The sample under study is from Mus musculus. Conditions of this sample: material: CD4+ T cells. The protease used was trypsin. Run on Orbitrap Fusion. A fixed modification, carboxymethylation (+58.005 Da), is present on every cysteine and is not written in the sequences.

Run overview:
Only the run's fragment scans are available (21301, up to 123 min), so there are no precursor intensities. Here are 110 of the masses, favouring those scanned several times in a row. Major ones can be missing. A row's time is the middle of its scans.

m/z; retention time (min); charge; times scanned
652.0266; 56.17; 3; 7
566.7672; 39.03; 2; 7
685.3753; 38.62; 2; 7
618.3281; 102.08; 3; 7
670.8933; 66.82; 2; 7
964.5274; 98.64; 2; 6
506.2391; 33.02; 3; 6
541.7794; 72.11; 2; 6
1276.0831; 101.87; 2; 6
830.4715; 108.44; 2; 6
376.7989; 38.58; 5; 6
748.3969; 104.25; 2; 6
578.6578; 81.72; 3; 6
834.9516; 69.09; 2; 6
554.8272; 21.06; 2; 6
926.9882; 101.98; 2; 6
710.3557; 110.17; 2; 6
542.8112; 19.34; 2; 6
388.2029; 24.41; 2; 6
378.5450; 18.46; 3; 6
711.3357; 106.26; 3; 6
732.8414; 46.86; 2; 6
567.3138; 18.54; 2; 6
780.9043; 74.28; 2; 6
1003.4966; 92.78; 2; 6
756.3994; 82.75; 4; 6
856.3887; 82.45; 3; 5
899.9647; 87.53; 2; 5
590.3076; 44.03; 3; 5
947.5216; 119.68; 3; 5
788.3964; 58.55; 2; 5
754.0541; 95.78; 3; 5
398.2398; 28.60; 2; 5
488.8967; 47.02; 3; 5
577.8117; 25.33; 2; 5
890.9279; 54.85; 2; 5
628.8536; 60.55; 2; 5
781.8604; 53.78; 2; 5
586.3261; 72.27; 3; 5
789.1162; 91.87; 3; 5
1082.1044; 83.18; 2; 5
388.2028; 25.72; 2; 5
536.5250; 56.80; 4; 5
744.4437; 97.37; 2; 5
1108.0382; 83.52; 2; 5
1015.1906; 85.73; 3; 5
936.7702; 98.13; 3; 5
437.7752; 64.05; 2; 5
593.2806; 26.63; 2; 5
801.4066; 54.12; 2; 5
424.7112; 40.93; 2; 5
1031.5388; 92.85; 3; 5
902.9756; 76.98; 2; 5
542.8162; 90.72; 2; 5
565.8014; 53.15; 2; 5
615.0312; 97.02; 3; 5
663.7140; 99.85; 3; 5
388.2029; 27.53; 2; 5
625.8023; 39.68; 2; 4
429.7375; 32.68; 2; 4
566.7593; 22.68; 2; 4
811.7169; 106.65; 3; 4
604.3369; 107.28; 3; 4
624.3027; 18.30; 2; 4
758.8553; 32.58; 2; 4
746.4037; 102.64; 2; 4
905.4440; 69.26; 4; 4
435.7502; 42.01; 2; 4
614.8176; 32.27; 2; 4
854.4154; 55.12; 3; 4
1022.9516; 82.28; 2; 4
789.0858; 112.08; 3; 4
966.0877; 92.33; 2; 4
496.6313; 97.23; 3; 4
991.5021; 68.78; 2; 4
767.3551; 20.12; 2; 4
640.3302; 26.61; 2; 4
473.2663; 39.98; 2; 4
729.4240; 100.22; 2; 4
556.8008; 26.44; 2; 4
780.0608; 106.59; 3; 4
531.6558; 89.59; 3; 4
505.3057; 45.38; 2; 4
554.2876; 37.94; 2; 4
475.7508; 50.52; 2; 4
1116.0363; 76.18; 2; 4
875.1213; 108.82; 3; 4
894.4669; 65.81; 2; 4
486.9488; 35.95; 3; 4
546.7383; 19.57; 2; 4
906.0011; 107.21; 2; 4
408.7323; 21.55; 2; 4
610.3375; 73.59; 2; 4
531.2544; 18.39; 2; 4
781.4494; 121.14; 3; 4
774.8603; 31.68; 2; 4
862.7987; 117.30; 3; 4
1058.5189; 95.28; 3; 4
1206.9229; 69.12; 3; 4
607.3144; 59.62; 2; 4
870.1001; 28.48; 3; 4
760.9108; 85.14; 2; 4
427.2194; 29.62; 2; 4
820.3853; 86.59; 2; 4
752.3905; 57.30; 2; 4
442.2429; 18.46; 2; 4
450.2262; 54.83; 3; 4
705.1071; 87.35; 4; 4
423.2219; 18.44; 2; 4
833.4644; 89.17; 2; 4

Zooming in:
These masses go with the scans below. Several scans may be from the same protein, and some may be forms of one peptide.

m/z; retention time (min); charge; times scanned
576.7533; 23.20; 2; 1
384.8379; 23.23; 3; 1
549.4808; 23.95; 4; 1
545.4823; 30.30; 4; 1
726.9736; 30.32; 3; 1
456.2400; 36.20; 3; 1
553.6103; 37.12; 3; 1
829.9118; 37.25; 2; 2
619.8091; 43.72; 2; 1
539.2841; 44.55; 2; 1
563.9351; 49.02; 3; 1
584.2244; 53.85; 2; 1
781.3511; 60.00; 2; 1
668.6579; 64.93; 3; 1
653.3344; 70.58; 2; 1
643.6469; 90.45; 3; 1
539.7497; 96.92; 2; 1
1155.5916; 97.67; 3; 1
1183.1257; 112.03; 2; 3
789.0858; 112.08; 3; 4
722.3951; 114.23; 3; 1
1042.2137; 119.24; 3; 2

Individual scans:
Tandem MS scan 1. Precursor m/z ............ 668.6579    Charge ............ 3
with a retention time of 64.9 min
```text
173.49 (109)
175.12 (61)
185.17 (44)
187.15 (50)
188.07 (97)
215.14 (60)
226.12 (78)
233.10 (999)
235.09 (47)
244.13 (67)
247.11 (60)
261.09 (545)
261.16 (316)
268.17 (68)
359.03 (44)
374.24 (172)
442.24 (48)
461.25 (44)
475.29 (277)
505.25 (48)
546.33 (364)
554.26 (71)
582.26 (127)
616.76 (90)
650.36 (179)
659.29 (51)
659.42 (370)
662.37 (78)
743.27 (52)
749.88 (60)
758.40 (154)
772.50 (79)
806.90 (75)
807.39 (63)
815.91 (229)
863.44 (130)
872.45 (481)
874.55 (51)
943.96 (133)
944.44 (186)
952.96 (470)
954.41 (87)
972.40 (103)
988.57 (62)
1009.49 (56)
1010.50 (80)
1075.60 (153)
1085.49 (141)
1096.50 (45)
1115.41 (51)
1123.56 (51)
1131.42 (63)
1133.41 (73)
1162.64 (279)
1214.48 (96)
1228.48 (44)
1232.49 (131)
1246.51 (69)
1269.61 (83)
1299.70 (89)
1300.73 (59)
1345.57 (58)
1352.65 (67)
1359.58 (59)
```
Fragment annotation: {"y2 +NK": 261.16, "y3 +L": 374.24, "y4 +T": 475.29, "y5 +A": 546.33, "y6 +L": 659.42, "y7 +L": 772.50, "y9 +DT": 988.57, "y10 +S": 1075.60, "y11 +S": 1162.64, "y12 +H": 1299.70, "y12^2+": 650.36, "y14^2+ +SE": 758.40, "y15^2+ +D": 815.91, "y16^2+ +I": 872.45, "y17^2+ +C": 952.96, "b2 +VC": 261.09, "b10": 1131.42, "b11 +T": 1232.49, "b12 +L": 1345.57, "y2-NH3": 244.13, "y14-NH3^2+": 749.88, "y15-H2O^2+": 806.90, "y15-NH3^2+": 807.39, "y16-H2O^2+": 863.44, "y17-H2O^2+": 943.96, "y17-NH3^2+": 944.44, "b11-H2O": 1214.48, "a2": 233.10, "int TL-CO": 187.15, "int TL": 215.14}
Rank 1: VCIDSEHSSDTLLATLNK
Posterior probability: 99%
Source protein: Copper transport protein ATOX1 (Atox1, O08997)

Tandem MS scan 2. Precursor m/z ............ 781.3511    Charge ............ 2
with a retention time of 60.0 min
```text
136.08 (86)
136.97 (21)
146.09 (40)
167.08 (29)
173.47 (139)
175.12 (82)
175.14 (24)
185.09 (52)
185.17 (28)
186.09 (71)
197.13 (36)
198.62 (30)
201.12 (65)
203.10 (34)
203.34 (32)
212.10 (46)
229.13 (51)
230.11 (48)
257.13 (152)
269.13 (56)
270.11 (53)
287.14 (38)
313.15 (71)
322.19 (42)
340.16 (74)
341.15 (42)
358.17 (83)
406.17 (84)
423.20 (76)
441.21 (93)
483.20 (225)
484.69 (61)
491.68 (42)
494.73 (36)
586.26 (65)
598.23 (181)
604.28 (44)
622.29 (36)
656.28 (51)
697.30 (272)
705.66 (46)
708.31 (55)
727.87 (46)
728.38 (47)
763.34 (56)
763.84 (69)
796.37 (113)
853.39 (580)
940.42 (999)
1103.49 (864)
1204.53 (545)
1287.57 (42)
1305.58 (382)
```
Fragment annotation: {"y1 +R": 175.12, "y2 +F": 322.19, "y3 +C": 483.20, "y4 +D": 598.23, "y5 +V": 697.30, "y6 +V": 796.37, "y7 +G": 853.39, "y8 +S": 940.42, "y9 +Y": 1103.49, "y10 +T": 1204.53, "y11 +T": 1305.58, "b3 +AGQ": 257.13, "b4 +T": 358.17, "b6 +TY": 622.29, "y11-H2O": 1287.57, "b4-H2O": 340.16, "b4-NH3": 341.15, "b5-H2O": 441.21, "b6-H2O": 604.28, "a3": 229.13, "int TT-H2O": 185.09, "int GQ": 186.09, "int TT": 203.10, "int QT-H2O": 212.10, "int QT": 230.11, "int GQT-H2O": 269.13, "int GQT": 287.14, "immonium Y": 136.08}
Rank 1: AGQTTYSGVVDCFR
Posterior probability: 99%
Source protein: Electrogenic aspartate/glutamate antiporter SLC25A12, mitochondrial (Slc25a12, Q8BH59)

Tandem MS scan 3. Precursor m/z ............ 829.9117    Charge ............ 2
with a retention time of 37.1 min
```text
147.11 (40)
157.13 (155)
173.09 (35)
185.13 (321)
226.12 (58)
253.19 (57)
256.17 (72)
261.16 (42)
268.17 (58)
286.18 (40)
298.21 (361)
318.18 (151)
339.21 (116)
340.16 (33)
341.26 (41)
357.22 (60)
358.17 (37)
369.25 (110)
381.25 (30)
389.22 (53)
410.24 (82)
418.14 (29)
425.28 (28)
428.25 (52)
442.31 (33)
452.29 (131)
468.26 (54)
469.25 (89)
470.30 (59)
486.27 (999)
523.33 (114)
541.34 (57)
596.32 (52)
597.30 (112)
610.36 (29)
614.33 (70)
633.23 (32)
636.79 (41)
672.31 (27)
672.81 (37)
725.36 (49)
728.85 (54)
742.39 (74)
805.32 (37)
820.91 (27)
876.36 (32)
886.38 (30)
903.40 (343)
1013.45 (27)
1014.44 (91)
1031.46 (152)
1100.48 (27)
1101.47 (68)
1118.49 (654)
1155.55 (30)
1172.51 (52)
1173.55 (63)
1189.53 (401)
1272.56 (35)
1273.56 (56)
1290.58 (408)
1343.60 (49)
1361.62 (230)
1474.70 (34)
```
Fragment annotation: {"y1 +K": 147.11, "y2 +N": 261.16, "y3 +G": 318.18, "y4 +A": 389.22, "y5 +P": 486.27, "y6 +Q": 614.33, "y7 +Q": 742.39, "y8 +C": 903.40, "y9 +Q": 1031.46, "y10 +S": 1118.49, "y11 +A": 1189.53, "y12 +T": 1290.58, "y13 +A": 1361.62, "y14 +L": 1474.70, "b2 +AL": 185.13, "b3 +L": 298.21, "b4 +A": 369.25, "b5 +T": 470.30, "b6 +A": 541.34, "y5-NH3": 469.25, "y6-NH3": 597.30, "y7-NH3": 725.36, "y8-NH3": 886.38, "y9-NH3": 1014.44, "y10-H2O": 1100.48, "y10-NH3": 1101.47, "y11-NH3": 1172.51, "y12-H2O": 1272.56, "y12-NH3": 1273.56, "y12-H2O^2+": 636.79, "y13-H2O": 1343.60, "y13-H2O^2+": 672.31, "y14-H2O^2+": 728.85, "b5-H2O": 452.29, "b6-H2O": 523.33, "b7-H2O": 610.36, "b11-H2O": 1155.55, "a2": 157.13, "a4": 341.26, "a5": 442.31, "prec-H2O^2+": 820.91, "int AT": 173.09, "int QP": 226.12, "int LAT-H2O": 268.17, "int LAT": 286.18, "int PAGN": 340.16, "int LATA": 357.22, "int QCQ": 418.14, "y13-H2O^2+ M+1": 672.81}
Rank 1: ALLATASQCQQPAGNK
Posterior probability: 99%
Source protein: Adenylyl cyclase-associated protein 1 (Cap1, P40124)

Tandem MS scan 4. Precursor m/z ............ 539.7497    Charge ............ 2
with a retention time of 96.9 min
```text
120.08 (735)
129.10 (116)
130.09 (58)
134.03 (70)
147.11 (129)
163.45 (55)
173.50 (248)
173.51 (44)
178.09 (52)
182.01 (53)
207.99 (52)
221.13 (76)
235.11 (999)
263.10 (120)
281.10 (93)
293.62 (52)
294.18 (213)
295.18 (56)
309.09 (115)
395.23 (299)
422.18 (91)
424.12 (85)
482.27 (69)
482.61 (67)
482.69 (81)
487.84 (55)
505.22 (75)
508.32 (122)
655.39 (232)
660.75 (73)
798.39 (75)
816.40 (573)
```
Fragment annotation: {"y1 +K": 147.11, "y4 +FTI": 508.32, "y5 +F": 655.39, "y6 +C": 816.40, "b2 +DF": 263.10, "b3 +C": 424.12, "y1-H2O": 129.10, "y1-NH3": 130.09, "y6-H2O": 798.39, "a2": 235.11, "int FC-CO": 281.10, "int FC": 309.09, "immonium F": 120.08}
Rank 1: DFCFFTIK
Posterior probability: 99%
Source protein: SURP and G-patch domain-containing protein 2 (Sugp2, Q8CH09)

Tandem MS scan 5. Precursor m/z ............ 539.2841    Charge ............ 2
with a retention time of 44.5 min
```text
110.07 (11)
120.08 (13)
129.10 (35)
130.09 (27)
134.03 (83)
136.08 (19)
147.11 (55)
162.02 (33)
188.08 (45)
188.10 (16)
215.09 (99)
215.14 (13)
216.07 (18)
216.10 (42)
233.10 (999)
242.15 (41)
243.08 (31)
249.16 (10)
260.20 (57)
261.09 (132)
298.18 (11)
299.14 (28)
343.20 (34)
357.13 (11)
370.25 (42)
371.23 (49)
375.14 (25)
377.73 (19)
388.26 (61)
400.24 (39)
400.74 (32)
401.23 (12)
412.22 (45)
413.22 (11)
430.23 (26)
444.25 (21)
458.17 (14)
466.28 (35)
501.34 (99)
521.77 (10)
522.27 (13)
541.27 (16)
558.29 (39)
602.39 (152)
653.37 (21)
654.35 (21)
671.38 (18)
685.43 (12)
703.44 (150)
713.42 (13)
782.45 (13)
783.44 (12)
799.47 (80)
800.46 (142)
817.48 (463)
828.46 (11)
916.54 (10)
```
Fragment annotation: {"y1 +K": 147.11, "y2 +I": 260.20, "y3 +Q": 388.26, "y4 +L": 501.34, "y5 +T": 602.39, "y6 +T": 703.44, "y7 +N": 817.48, "y8 +V": 916.54, "b2 +CV": 261.09, "b3 +N": 375.14, "y1-H2O": 129.10, "y1-NH3": 130.09, "y3-H2O": 370.25, "y3-NH3": 371.23, "y6-H2O": 685.43, "y7-H2O": 799.47, "y7-NH3": 800.46, "y7-H2O^2+": 400.24, "y7-NH3^2+": 400.74, "b2-H2O": 243.08, "b3-H2O": 357.13, "b4-H2O": 458.17, "a1": 134.03, "a2": 233.10, "int NT-CO": 188.10, "int TL": 215.14, "int NT": 216.10, "int LQ": 242.15, "int TLQ": 343.20, "int NTTL": 430.23, "int TTLQ": 444.25}
Rank 1: CVNTTLQIK
Posterior probability: 99%
Source protein: Adenylyl cyclase-associated protein 1 (Cap1, P40124)

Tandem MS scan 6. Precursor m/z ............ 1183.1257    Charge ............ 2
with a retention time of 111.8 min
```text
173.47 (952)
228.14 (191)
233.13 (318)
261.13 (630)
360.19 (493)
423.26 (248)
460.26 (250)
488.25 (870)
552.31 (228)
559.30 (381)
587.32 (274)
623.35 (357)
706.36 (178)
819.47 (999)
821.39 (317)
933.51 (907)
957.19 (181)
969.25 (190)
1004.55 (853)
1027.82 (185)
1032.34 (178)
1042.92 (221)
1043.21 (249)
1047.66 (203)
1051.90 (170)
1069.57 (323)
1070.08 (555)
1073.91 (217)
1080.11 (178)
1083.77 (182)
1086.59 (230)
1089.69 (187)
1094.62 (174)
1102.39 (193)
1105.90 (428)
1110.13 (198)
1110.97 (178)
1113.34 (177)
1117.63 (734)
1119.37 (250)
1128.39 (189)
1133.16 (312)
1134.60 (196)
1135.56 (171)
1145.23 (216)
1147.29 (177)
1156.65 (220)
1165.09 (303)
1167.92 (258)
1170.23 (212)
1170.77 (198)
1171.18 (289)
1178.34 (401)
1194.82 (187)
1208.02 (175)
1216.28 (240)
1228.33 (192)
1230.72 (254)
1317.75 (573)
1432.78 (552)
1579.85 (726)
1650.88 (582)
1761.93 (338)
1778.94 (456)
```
Fragment annotation: {"y3 +YLK": 423.26, "y4 +E": 552.31, "y5 +A": 623.35, "y7 +PV": 819.47, "y8 +N": 933.51, "y9 +A": 1004.55, "y10 +L": 1117.63, "y11 +L": 1230.72, "y12 +S": 1317.75, "y13 +D": 1432.78, "y14 +F": 1579.85, "y15 +A": 1650.88, "y16 +Q": 1778.94, "y19^2+ +PYV": 1069.57, "b3 +GAV": 228.14, "b5 +PY": 488.25, "b6 +V": 587.32, "b11": 1135.56, "y16-NH3": 1761.93, "a5": 460.26, "int PY-CO": 233.13, "int PY": 261.13, "int VPY": 360.19, "int PYVQAF": 706.36, "y19^2+ M+1": 1070.08}
Rank 1: GAVPYVQAFDSLLANPVAEYLK
Posterior probability: 99%
Source protein: Adenylyl cyclase-associated protein 1 (Cap1, P40124)

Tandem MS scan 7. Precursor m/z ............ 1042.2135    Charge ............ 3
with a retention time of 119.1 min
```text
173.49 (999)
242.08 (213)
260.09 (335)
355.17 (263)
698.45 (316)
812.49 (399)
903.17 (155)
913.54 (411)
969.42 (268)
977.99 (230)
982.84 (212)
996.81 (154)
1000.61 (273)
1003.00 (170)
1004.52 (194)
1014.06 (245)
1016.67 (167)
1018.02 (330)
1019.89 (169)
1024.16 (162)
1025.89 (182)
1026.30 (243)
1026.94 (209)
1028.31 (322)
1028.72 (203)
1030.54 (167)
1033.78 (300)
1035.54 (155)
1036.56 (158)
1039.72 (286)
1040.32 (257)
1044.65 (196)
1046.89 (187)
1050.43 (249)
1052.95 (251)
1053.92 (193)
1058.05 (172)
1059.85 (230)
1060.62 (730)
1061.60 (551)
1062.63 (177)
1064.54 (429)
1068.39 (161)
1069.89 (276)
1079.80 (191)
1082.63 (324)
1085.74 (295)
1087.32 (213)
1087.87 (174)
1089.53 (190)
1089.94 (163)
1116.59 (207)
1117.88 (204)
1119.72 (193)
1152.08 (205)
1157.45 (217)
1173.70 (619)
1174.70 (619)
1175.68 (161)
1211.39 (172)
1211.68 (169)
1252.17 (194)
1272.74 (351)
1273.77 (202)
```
Fragment annotation: {"y6": 698.45, "y7 +N": 812.49, "y8 +T": 913.54, "y9 +F": 1060.62, "y10 +I": 1173.70, "b3 +DGS": 260.09, "y21-NH3^2+": 1058.05, "b3-H2O": 242.08, "b4-H2O": 355.17, "prec-NH3^3+": 1036.56, "y10 M+1": 1174.70}
Rank 1: DGSIPLPAEILAGGCAGGSQVIFTNPLEIVK
Posterior probability: 60%
Source protein: Electrogenic aspartate/glutamate antiporter SLC25A12, mitochondrial (Slc25a12, Q8BH59), if the peptide is right

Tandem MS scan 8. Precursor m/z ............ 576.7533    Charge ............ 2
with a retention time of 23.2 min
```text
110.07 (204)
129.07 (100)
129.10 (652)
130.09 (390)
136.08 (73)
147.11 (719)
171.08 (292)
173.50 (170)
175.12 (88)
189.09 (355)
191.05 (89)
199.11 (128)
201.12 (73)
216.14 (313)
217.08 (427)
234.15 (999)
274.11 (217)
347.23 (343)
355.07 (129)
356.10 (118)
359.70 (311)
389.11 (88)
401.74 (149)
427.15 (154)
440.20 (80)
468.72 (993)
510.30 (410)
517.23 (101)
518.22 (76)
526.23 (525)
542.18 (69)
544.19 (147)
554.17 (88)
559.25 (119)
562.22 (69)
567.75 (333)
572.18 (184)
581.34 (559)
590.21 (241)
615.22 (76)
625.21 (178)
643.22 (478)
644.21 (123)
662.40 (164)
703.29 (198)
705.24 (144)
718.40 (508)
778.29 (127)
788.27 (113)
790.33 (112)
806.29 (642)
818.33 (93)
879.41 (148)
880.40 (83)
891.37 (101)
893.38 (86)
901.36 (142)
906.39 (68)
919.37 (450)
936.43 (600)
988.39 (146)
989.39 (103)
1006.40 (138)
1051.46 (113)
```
Fragment annotation: {"y1 +K": 147.11, "y2 +S": 234.15, "y3 +L": 347.23, "y4 +Y": 510.30, "y5 +A": 581.34, "y6 +H": 718.40, "y6^2+": 359.70, "y7 +C": 879.41, "y7^2+": 440.20, "y8 +G": 936.43, "y8^2+": 468.72, "y9 +D": 1051.46, "y9^2+": 526.23, "b2 +TD": 217.08, "b3 +G": 274.11, "b5 +CH": 572.18, "b6 +A": 643.22, "b7 +Y": 806.29, "b8 +L": 919.37, "b9 +S": 1006.40, "y1-H2O": 129.10, "y1-NH3": 130.09, "y2-H2O": 216.14, "y9-H2O^2+": 517.23, "b5-H2O": 554.17, "b6-H2O": 625.21, "b7-H2O": 788.27, "b8-H2O": 901.36, "b9-H2O": 988.39, "a2": 189.09, "a5": 544.19, "a7": 778.29, "a8": 891.37, "prec-H2O^2+": 567.75, "int LS": 201.12, "int GCH": 356.10, "int GCHA": 427.15, "immonium H": 110.07, "immonium Y": 136.08}
Rank 1: TDGCHAYLSK
Posterior probability: 99%
Source protein: Adenylyl cyclase-associated protein 1 (Cap1, P40124)

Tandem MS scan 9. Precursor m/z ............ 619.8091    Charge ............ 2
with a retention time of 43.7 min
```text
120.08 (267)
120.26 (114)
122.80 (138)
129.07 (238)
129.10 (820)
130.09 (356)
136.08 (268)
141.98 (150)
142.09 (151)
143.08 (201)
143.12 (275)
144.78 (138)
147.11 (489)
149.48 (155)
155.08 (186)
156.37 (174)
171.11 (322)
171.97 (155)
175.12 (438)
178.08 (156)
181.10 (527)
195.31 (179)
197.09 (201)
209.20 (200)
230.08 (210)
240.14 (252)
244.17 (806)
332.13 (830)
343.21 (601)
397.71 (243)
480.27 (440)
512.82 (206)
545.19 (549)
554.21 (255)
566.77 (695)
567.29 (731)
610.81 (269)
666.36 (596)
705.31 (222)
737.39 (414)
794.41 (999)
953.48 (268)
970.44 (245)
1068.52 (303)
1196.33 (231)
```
Fragment annotation: {"y1 +R": 175.12, "y3 +PA": 343.21, "y4 +H": 480.27, "y5 +W": 666.36, "y6 +A": 737.39, "y7 +G": 794.41, "y7^2+": 397.71, "y9 +CI": 1068.52, "b2 +VA": 171.11, "b3 +C": 332.13, "a2": 143.12, "prec-H2O^2+": 610.81}
Rank 1: VACIGAWHPAR
Posterior probability: 99%
Source protein: Large ribosomal subunit protein uL3 (Rpl3, P27659) (or a close relative)

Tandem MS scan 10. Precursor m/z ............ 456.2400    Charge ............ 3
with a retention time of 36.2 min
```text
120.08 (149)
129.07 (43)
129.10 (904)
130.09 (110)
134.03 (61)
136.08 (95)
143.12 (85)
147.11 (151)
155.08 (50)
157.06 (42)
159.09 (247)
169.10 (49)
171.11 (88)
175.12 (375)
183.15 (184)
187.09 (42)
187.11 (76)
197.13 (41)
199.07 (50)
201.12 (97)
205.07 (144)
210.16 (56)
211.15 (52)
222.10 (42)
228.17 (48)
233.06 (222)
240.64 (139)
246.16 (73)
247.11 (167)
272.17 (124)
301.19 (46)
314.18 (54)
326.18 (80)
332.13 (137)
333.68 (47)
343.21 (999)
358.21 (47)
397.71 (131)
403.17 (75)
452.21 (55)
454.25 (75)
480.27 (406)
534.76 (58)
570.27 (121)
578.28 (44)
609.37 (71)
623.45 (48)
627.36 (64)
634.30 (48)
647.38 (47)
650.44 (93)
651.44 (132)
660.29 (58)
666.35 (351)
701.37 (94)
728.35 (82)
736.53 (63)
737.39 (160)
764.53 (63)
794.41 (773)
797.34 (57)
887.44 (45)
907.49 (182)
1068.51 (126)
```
Relative to scan 9, this peptide measures about 128.09 Da heavier. Recurring here: scan 9's y1, y3, y4, y5, y6, y7, y7^2+ and y9.
Fragment annotation: {"y1 +R": 175.12, "y2 +A": 246.16, "y3 +P": 343.21, "y4 +H": 480.27, "y4^2+": 240.64, "y5 +W": 666.35, "y5^2+": 333.68, "y6 +A": 737.39, "y7 +G": 794.41, "y7^2+": 397.71, "y8 +I": 907.49, "y8^2+": 454.25, "y9 +C": 1068.51, "y9^2+": 534.76, "b2 +KV": 228.17, "b7": 701.37, "b8 +W": 887.44, "y3-NH3": 326.18, "b2-H2O": 210.16, "b2-NH3": 211.15, "b4-NH3^2+": 222.10, "int GA": 129.07, "int VA-CO": 143.12, "int PA": 169.10, "int VA": 171.11, "int AC-CO": 205.07, "int AC": 233.06, "int VAC": 332.13, "int ACIG": 403.17, "int GAWH": 452.21, "immonium W": 159.09}
Rank 1: KVACIGAWHPAR
Posterior probability: 99%
Source protein: Large ribosomal subunit protein uL3 (Rpl3, P27659) (or a close relative)

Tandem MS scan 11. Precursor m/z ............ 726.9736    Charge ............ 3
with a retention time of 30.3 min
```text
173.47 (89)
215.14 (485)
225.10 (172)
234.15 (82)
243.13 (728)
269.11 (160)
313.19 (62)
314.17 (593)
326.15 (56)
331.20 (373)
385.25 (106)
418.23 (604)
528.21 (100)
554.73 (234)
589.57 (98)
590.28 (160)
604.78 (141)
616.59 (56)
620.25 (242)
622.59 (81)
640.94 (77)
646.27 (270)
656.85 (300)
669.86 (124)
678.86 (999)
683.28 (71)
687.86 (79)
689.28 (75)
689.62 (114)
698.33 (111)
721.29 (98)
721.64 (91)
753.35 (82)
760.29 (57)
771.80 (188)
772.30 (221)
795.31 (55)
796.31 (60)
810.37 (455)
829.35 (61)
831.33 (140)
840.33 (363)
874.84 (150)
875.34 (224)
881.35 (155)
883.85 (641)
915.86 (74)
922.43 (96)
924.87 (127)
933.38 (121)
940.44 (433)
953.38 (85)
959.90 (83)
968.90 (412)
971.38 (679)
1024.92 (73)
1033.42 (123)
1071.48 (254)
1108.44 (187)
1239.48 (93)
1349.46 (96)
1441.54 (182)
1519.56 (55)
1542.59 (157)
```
Fragment annotation: {"y2 +SK": 234.15, "y3 +P": 331.20, "y4 +S": 418.23, "y6 +GD": 590.28, "y7 +Y": 753.35, "y8 +G": 810.37, "y9 +C": 971.38, "y10 +H": 1108.44, "y10^2+": 554.73, "y11 +M": 1239.48, "y11^2+": 620.25, "y13 +SD": 1441.54, "y14 +T": 1542.59, "y14^2+": 771.80, "y15^2+ +H": 840.33, "y16^2+ +S": 883.85, "y17^2+ +V": 933.38, "y18^2+ +A": 968.90, "y18^3+": 646.27, "y19^2+ +E": 1033.42, "y19^3+": 689.28, "b2 +LE": 243.13, "b3 +A": 314.17, "b9": 940.44, "b10 +M": 1071.48, "b11^2+ +H": 604.78, "b16^2+": 881.35, "b17^2+ +S": 924.87, "y3-H2O": 313.19, "y9-H2O": 953.38, "y15-H2O^2+": 831.33, "y16-H2O^2+": 874.84, "y16-NH3^2+": 875.34, "y18-H2O^2+": 959.90, "b9-H2O": 922.43, "b17-H2O^2+": 915.86, "a2": 215.14, "int SH": 225.10, "int MH": 269.11, "int SHT": 326.15, "y19^3+ M+1": 689.62, "y14^2+ M+1": 772.30}
Rank 1: LEAVSHTSDMHCGYGDSPSK
Posterior probability: 99%
Source protein: Adenylyl cyclase-associated protein 1 (Cap1, P40124)

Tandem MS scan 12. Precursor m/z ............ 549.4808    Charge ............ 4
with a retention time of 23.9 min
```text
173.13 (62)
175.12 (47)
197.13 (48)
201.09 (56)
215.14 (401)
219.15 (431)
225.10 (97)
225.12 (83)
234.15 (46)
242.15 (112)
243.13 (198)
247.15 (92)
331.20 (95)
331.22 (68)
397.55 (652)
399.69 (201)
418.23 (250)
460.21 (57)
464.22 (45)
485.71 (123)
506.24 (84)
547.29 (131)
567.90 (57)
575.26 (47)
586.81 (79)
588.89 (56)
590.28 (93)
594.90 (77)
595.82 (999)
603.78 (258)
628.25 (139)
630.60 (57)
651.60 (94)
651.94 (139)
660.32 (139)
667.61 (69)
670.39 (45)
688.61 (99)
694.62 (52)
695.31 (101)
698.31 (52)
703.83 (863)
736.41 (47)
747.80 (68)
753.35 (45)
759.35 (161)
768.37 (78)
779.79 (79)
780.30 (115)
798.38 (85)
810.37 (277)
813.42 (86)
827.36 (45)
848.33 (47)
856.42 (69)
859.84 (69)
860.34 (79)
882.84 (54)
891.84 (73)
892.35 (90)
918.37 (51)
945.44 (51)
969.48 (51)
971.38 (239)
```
Relative to scan 11, the neutral mass is about 16.00 Da heavier. Shared peaks include that scan's b2, y2, y3, y4, y6, y7, y8 and y9. Shifted by that mass, divided by the ion's charge: that scan's y11^2+ to 628.25, y14^2+ to 779.79, y15^2+ to 848.33, y16^2+ to 891.84, y18^3+ to 651.60.
Fragment annotation: {"y2 +SK": 234.15, "y3 +P": 331.20, "y4 +S": 418.23, "y6 +GD": 590.28, "y7 +Y": 753.35, "y8 +G": 810.37, "y9 +C": 971.38, "y11^2+ +M[Oxidation]H": 628.25, "y14^2+ +TSD": 779.79, "y15^2+ +H": 848.33, "y16^2+ +S": 891.84, "y16^3+": 594.90, "y18^3+ +AV": 651.60, "y19^3+ +E": 694.62, "b2 +LE": 243.13, "y14-CH4SO^2+": 747.80, "y16-CH4SO^2+": 859.84, "y16-H2O^2+": 882.84, "b2-H2O": 225.12, "a2": 215.14, "y18^3+ M+1": 651.94, "y14^2+ M+1": 780.30, "y16-CH4SO^2+ M+1": 860.34, "y16^2+ M+1": 892.35}
Rank 1: LEAVSHTSDM[Oxidation]HCGYGDSPSK
Posterior probability: 98%
Source protein: Adenylyl cyclase-associated protein 1 (Cap1, P40124)

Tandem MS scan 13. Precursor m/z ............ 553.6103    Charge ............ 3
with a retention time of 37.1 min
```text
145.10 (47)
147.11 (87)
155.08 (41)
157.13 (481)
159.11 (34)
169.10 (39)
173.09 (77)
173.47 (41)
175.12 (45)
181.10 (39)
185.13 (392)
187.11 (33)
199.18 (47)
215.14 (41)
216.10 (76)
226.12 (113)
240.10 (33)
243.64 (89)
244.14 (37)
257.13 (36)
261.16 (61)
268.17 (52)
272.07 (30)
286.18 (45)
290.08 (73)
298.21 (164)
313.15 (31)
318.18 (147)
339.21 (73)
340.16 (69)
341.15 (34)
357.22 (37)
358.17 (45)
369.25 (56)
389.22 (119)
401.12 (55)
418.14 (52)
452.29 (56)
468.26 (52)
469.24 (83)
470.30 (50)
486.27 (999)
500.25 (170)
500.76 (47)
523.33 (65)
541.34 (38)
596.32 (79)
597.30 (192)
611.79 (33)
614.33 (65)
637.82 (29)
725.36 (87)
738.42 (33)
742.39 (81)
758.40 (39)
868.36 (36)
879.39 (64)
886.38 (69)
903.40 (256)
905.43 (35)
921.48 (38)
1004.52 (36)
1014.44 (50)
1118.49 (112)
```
The same neutral mass as scan 3, in a different charge state and at about the same time. Recurring here: that scan's y2, y3, y4, y5, y6, y7, y8 and y10.
Fragment annotation: {"y1 +K": 147.11, "y2 +N": 261.16, "y3 +G": 318.18, "y4 +A": 389.22, "y5 +P": 486.27, "y5^2+": 243.64, "y6 +Q": 614.33, "y7 +Q": 742.39, "y8 +C": 903.40, "y10 +SQ": 1118.49, "b2 +AL": 185.13, "b3 +L": 298.21, "b4 +A": 369.25, "b5 +T": 470.30, "b6 +A": 541.34, "y5-NH3": 469.24, "y6-NH3": 597.30, "y7-NH3": 725.36, "y8-NH3": 886.38, "y9-NH3": 1014.44, "b5-H2O": 452.29, "b6-H2O": 523.33, "b8-H2O": 738.42, "a2": 157.13, "int AT-CO": 145.10, "int AT-H2O": 155.08, "int PA": 169.10, "int AT": 173.09, "int SQ": 216.10, "int QP": 226.12, "int QQ": 257.13, "int LAT-H2O": 268.17, "int LAT": 286.18, "int QC": 290.08, "int PAGN": 340.16, "int LATA": 357.22, "int QCQ": 418.14}
Rank 1: ALLATASQCQQPAGNK
Posterior probability: 99%
Source protein: Adenylyl cyclase-associated protein 1 (Cap1, P40124)

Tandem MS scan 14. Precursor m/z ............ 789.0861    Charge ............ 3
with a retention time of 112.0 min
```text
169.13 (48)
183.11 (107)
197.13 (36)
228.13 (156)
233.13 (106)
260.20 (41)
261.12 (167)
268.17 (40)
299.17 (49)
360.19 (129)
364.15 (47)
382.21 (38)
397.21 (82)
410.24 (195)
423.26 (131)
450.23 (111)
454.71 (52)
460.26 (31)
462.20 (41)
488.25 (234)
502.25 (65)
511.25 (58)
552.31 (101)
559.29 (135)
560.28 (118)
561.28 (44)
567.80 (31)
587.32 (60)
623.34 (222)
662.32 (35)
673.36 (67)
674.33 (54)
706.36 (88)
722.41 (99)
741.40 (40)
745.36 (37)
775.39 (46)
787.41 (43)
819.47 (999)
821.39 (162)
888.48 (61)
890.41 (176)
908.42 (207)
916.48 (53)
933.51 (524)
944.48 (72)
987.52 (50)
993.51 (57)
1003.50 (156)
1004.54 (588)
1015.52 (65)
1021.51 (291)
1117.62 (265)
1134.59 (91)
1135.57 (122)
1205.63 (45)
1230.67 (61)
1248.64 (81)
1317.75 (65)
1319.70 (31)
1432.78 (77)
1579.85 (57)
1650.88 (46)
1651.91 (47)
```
Same neutral mass as scan 6, at another charge and at about the same time. Recurring here: scan 6's y7, y8, y9, y10, y12, y13, y14 and y15.
Fragment annotation: {"y2 +LK": 260.20, "y3 +Y": 423.26, "y4 +E": 552.31, "y5 +A": 623.34, "y6 +V": 722.41, "y7 +P": 819.47, "y7^2+": 410.24, "y8 +N": 933.51, "y9 +A": 1004.54, "y10 +L": 1117.62, "y12 +SL": 1317.75, "y13 +D": 1432.78, "y14 +F": 1579.85, "y15 +A": 1650.88, "b3 +GAV": 228.13, "b5 +PY": 488.25, "b6 +V": 587.32, "b12": 1248.64, "y8-NH3": 916.48, "y9-NH3": 987.52, "a5": 460.26, "int VP-CO": 169.13, "int VP": 197.13, "int PY-CO": 233.13, "int PY": 261.12, "int AVP": 268.17, "int VQA": 299.17, "int VPY": 360.19, "int AEY": 364.15, "int ANPV": 382.21, "int PVAE": 397.21, "int QAFD": 462.20, "int PYVQA": 559.29, "int PVAEYL": 673.36, "int PYVQAF": 706.36}
Rank 1: GAVPYVQAFDSLLANPVAEYLK
Posterior probability: 99%
Source protein: Adenylyl cyclase-associated protein 1 (Cap1, P40124)

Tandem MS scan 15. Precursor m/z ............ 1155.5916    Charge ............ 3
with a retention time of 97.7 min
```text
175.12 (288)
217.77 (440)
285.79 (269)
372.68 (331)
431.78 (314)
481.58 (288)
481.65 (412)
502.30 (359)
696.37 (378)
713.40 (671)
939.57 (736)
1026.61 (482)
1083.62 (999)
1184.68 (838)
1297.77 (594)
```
Fragment annotation: {"y4": 502.30, "y8": 939.57, "y9 +S": 1026.61, "y10 +G": 1083.62, "y11 +T": 1184.68, "y12 +L": 1297.77, "b7": 713.40}
Rank 1: FLGAPNLPVYTVDCSSSGTSILTGSPIQVQNIK
Posterior probability: 60%
Source protein: Structural maintenance of chromosomes flexible hinge domain-containing protein 1 (Smchd1, Q6P5D8), if the peptide is right

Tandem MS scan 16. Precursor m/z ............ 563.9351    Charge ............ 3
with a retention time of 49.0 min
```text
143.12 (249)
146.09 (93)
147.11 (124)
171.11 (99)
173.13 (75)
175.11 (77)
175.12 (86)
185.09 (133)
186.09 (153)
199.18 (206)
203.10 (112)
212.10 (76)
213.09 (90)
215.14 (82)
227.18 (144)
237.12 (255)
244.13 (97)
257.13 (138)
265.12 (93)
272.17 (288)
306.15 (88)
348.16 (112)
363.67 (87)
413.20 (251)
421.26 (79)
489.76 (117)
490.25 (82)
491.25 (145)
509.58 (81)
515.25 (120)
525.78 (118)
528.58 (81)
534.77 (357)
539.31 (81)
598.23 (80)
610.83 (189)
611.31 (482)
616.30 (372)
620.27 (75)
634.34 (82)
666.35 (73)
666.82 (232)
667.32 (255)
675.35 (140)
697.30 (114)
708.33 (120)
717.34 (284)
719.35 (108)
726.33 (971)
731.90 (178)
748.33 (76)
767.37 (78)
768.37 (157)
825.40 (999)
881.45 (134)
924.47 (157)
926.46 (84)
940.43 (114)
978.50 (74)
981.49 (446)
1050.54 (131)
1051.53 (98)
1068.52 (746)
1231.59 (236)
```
Against scan 2, the neutral mass is about 128.10 Da heavier. Shared peaks include that scan's b3. Shifted by that mass: that scan's y3 to 611.31 (y4 here), y4 to 726.33 (y5 here), y5 to 825.40 (y6 here), y6 to 924.47 (y7 here), y7 to 981.49 (y8 here).
Fragment annotation: {"y1 +K": 147.11, "y4 +CFR": 611.31, "y4^2+": 306.15, "y5 +D": 726.33, "y5^2+": 363.67, "y6 +V": 825.40, "y6^2+": 413.20, "y7 +V": 924.47, "y8 +G": 981.49, "y8^2+": 491.25, "y9 +S": 1068.52, "y9^2+": 534.77, "y10 +Y": 1231.59, "y10^2+": 616.30, "y11^2+ +T": 666.82, "y12^2+ +T": 717.34, "b3 +AGQ": 257.13, "b8-H2O": 748.33, "int TT-CO": 175.11, "int TT-H2O": 185.09, "int GQ": 186.09, "int TT": 203.10, "int TY-CO": 237.12, "int SGV": 244.13, "int TY": 265.12, "y11^2+ M+1": 667.32}
Rank 1: AGQTTYSGVVDCFRK
Posterior probability: 99%
Source protein: Electrogenic aspartate/glutamate antiporter SLC25A12, mitochondrial (Slc25a12, Q8BH59)

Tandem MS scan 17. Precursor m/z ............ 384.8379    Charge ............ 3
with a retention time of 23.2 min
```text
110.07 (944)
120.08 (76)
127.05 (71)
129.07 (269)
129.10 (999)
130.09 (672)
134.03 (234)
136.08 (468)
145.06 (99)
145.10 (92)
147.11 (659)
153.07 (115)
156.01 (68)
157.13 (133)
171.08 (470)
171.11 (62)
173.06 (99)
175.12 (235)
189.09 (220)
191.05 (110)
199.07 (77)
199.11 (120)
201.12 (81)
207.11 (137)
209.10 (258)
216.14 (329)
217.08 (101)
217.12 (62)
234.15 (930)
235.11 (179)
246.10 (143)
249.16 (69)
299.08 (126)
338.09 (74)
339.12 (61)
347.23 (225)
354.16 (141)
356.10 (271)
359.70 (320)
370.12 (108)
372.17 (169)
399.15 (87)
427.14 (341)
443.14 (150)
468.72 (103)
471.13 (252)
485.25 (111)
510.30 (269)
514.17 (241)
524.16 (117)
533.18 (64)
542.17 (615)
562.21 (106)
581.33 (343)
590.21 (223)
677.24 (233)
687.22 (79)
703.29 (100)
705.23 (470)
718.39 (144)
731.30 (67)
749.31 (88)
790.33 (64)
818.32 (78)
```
Same neutral mass as scan 8, at another charge and at about the same time. The peaks in common include scan 8's y1, y2, y3, y4, y5, y6, y6^2+ and y8^2+.
Fragment annotation: {"y1 +K": 147.11, "y2 +S": 234.15, "y3 +L": 347.23, "y4 +Y": 510.30, "y5 +A": 581.33, "y6 +H": 718.39, "y6^2+": 359.70, "y8^2+ +GC": 468.72, "b2 +TD": 217.08, "y1-H2O": 129.10, "y1-NH3": 130.09, "y2-H2O": 216.14, "y2-NH3": 217.12, "b2-H2O": 199.07, "a2": 189.09, "int DG-CO": 145.06, "int DG": 173.06, "int LS": 201.12, "int AY-CO": 207.11, "int HA": 209.10, "int AY": 235.11, "int CH": 299.08, "int GCH": 356.10, "int CHA": 370.12, "int HAY": 372.17, "int GCHA": 427.14, "int DGCH": 471.13, "int HAYL": 485.25, "int CHAY": 533.18, "immonium H": 110.07, "immonium Y": 136.08}
Rank 1: TDGCHAYLSK
Posterior probability: 99%
Source protein: Adenylyl cyclase-associated protein 1 (Cap1, P40124)

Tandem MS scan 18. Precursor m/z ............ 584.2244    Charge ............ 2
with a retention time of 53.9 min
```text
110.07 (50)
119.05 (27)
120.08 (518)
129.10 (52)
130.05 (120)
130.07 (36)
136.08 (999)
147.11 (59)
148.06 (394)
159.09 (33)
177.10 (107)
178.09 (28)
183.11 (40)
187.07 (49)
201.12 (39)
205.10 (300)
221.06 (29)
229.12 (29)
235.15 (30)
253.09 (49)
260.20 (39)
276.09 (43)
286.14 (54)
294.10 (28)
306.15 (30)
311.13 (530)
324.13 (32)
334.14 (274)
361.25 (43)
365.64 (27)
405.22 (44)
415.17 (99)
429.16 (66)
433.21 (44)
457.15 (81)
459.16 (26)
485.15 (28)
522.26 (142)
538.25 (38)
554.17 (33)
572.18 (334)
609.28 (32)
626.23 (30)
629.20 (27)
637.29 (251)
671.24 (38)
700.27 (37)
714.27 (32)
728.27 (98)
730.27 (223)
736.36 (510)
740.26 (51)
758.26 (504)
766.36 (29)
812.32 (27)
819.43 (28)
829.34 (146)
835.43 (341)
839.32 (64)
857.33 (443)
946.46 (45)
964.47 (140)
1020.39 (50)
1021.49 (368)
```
Fragment annotation: {"y1 +E": 148.06, "y2 +Y": 311.13, "b4": 457.15, "b5 +D": 572.18, "b6 +W": 758.26, "b7 +V": 857.33, "b8 +Y": 1020.39, "y1-H2O": 130.05, "b5-H2O": 554.17, "b6-H2O": 740.26, "b7-H2O": 839.32, "a2": 221.06, "a4": 429.16, "a6": 730.27, "a7": 829.34, "int HD": 253.09, "int AHD": 324.13, "int CAHD": 485.15, "int HDWV": 538.25, "immonium H": 110.07, "immonium Y": 136.08, "immonium W": 159.09}
Rank 1: SCAHDWVYE
Posterior probability: 99%
Source protein: Nucleoside diphosphate kinase (Nme1nme2, E9PZF0)

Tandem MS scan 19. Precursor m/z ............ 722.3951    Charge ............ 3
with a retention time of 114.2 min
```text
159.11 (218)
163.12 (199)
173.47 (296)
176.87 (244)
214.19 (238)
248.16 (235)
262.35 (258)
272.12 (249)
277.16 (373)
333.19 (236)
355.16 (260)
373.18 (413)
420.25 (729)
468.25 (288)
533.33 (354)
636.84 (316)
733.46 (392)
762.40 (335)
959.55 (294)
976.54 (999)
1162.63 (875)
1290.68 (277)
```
Fragment annotation: {"y2 +TK": 248.16, "y4 +TA": 420.25, "y5 +L": 533.33, "y7 +SL": 733.46, "y9 +DQ": 976.54, "y11 +SV": 1162.63, "y12 +Q": 1290.68, "b3 +DGV": 272.12, "b4 +T": 373.18, "b7 +LYL": 762.40, "y12-H2O^2+": 636.84, "b4-H2O": 355.16, "b5-H2O": 468.25, "int LY": 277.16}
Rank 1: DGVTLYLLQSVDQSLLTATK
Posterior probability: 99%
Source protein: Structural maintenance of chromosomes flexible hinge domain-containing protein 1 (Smchd1, Q6P5D8)

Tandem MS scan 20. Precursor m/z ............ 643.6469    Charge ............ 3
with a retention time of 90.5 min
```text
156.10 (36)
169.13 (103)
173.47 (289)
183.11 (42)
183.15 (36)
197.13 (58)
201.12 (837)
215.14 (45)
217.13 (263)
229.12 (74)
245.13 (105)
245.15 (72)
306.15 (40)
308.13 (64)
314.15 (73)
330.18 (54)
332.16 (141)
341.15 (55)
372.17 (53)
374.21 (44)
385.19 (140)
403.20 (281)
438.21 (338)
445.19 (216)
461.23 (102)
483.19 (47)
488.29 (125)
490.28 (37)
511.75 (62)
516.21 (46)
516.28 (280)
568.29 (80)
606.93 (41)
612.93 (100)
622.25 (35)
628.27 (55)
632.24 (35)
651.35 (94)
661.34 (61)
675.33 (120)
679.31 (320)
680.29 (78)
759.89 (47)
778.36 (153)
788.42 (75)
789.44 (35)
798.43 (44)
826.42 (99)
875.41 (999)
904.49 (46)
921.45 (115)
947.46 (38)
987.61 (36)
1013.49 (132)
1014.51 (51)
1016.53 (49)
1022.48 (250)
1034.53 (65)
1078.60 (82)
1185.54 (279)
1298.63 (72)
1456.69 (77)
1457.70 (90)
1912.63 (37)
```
Fragment annotation: {"y2 +CK": 308.13, "y3 +H": 445.19, "y6 +VYA": 778.36, "y7 +P": 875.41, "y7^2+": 438.21, "y8 +F": 1022.48, "y8^2+": 511.75, "y9 +Y": 1185.54, "y10 +I": 1298.63, "y12 +SA": 1456.69, "b2 +DI": 229.12, "a2": 201.12, "int PV-CO": 169.13, "int PV": 197.13, "int PF-CO": 217.13, "int PF": 245.13, "int PFS-H2O": 314.15, "int PFS": 332.16, "int YAH": 372.17, "int PFSA": 403.20, "int PFSAI": 516.28, "int PVYAH": 568.29, "y12 M+1": 1457.70}
Rank 1: DIPFSAIYFPVYAHCK
Posterior probability: 99%
Source protein: Electrogenic aspartate/glutamate antiporter SLC25A12, mitochondrial (Slc25a12, Q8BH59)

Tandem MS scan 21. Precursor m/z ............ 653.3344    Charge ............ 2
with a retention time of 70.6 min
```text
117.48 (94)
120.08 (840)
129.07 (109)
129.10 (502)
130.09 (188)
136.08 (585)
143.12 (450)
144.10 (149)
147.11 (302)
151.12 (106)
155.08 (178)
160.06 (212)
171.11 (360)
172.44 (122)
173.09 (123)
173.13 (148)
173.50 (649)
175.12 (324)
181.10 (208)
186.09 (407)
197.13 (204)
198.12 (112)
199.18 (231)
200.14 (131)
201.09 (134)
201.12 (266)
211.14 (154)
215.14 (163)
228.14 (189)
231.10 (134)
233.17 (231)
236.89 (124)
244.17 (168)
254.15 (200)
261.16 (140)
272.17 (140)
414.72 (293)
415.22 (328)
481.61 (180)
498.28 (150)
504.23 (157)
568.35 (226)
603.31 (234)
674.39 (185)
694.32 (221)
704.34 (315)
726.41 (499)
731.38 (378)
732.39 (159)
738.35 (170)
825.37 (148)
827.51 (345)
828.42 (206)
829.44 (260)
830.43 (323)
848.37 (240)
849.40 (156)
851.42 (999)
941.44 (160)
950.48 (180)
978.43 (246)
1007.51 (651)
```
Fragment annotation: {"y1 +R": 175.12, "y2 +P": 272.17, "y4 +CA": 504.23, "y6 +TV": 704.34, "y7 +F": 851.42, "y8 +V": 950.48, "y9 +G": 1007.51, "b2 +AN": 186.09, "immonium F": 120.08}
Rank 1: ANLGVFTVCAPR
Posterior probability: 99%
Source protein: Structural maintenance of chromosomes flexible hinge domain-containing protein 1 (Smchd1, Q6P5D8)

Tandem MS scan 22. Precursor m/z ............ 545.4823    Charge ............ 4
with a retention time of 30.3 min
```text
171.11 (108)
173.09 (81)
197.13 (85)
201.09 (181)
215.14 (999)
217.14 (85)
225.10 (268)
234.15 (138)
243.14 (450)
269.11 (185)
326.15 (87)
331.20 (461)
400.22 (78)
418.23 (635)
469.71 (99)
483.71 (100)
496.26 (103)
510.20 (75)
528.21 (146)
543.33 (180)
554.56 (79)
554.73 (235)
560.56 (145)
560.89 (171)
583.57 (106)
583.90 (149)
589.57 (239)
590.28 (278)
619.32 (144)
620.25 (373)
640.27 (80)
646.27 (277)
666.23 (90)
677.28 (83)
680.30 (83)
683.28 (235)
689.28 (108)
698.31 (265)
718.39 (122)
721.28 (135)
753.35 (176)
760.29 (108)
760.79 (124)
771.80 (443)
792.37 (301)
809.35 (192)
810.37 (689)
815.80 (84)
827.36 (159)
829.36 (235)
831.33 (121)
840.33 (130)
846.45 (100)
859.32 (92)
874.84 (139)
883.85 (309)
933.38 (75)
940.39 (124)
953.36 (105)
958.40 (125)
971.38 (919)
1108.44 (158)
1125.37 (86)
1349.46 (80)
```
The same neutral mass as scan 11, at another charge and at about the same time. Recurring here: that scan's y10^2+, y11^2+, y14^2+, y15^2+, y16^2+, y17^2+, y18^3+ and y19^3+.
Fragment annotation: {"y2 +SK": 234.15, "y3 +P": 331.20, "y4 +S": 418.23, "y6 +GD": 590.28, "y7 +Y": 753.35, "y8 +G": 810.37, "y9 +C": 971.38, "y10 +H": 1108.44, "y10^2+": 554.73, "y11^2+ +M": 620.25, "y13^2+ +SD": 721.28, "y14^2+ +T": 771.80, "y15^2+ +H": 840.33, "y15^3+": 560.56, "y16^2+ +S": 883.85, "y16^3+": 589.57, "y17^2+ +V": 933.38, "y18^3+ +A": 646.27, "y19^3+ +E": 689.28, "b2 +LE": 243.14, "y4-H2O": 400.22, "y15-H2O^2+": 831.33, "y16-H2O^2+": 874.84, "b6-H2O": 619.32, "a2": 215.14, "int AV": 171.11, "int EA-CO": 173.09, "int EA": 201.09, "int SH": 225.10, "int MH": 269.11, "int SHT": 326.15, "y15^3+ M+1": 560.89}
Rank 1: LEAVSHTSDMHCGYGDSPSK
Posterior probability: 99%
Source protein: Adenylyl cyclase-associated protein 1 (Cap1, P40124)

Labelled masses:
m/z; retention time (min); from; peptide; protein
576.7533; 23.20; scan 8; TDGCHAYLSK; Cap1
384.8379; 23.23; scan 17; TDGCHAYLSK; Cap1
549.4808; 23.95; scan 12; LEAVSHTSDM[Oxidation]HCGYGDSPSK; Cap1
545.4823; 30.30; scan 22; LEAVSHTSDMHCGYGDSPSK; Cap1
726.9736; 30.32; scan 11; LEAVSHTSDMHCGYGDSPSK; Cap1
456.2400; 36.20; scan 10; KVACIGAWHPAR; Rpl3 (or a close relative)
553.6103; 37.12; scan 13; ALLATASQCQQPAGNK; Cap1
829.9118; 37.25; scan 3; ALLATASQCQQPAGNK; Cap1
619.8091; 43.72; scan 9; VACIGAWHPAR; Rpl3 (or a close relative)
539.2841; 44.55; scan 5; CVNTTLQIK; Cap1
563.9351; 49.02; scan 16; AGQTTYSGVVDCFRK; Slc25a12
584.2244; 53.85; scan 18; SCAHDWVYE; Nme1nme2
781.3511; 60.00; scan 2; AGQTTYSGVVDCFR; Slc25a12
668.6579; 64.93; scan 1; VCIDSEHSSDTLLATLNK; Atox1
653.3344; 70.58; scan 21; ANLGVFTVCAPR; Smchd1
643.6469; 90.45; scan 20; DIPFSAIYFPVYAHCK; Slc25a12
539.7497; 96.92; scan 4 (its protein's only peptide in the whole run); DFCFFTIK; Sugp2 (rests on one peptide)
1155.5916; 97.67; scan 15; FLGAPNLPVYTVDCSSSGTSILTGSPIQVQNIK (uncertain); Smchd1, if the peptide is right
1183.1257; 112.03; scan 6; GAVPYVQAFDSLLANPVAEYLK; Cap1
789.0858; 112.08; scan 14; GAVPYVQAFDSLLANPVAEYLK; Cap1
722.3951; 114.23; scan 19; DGVTLYLLQSVDQSLLTATK; Smchd1
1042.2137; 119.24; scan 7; DGSIPLPAEILAGGCAGGSQVIFTNPLEIVK (uncertain); Slc25a12, if the peptide is right

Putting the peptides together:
- Scans 2, 16 and 20: 3 peptides of Electrogenic aspartate/glutamate antiporter SLC25A12, mitochondrial (Slc25a12, Q8BH59). These scans cover residues 491-506 and 552-566 of its 677 residues. Scan 7 may belong here too.
- Scans 3, 5, 6, 8, 11, 12, 13, 14, 17 and 22: 5 peptides of Adenylyl cyclase-associated protein 1 (Cap1, P40124). These scans cover residues 18-59, 84-99, 355-363 and 412-421 of its 474 residues.
- Scans 9 and 10: 2 peptides of Large ribosomal subunit protein uL3 (Rpl3, P27659). These scans cover residues 250-261 of its 403 residues. Each could also come from a close relative.
- Scans 19 and 21: 2 peptides of Structural maintenance of chromosomes flexible hinge domain-containing protein 1 (Smchd1, Q6P5D8). These scans cover residues 93-112 and 1326-1337 of its 2007 residues. Scan 15 may belong here too.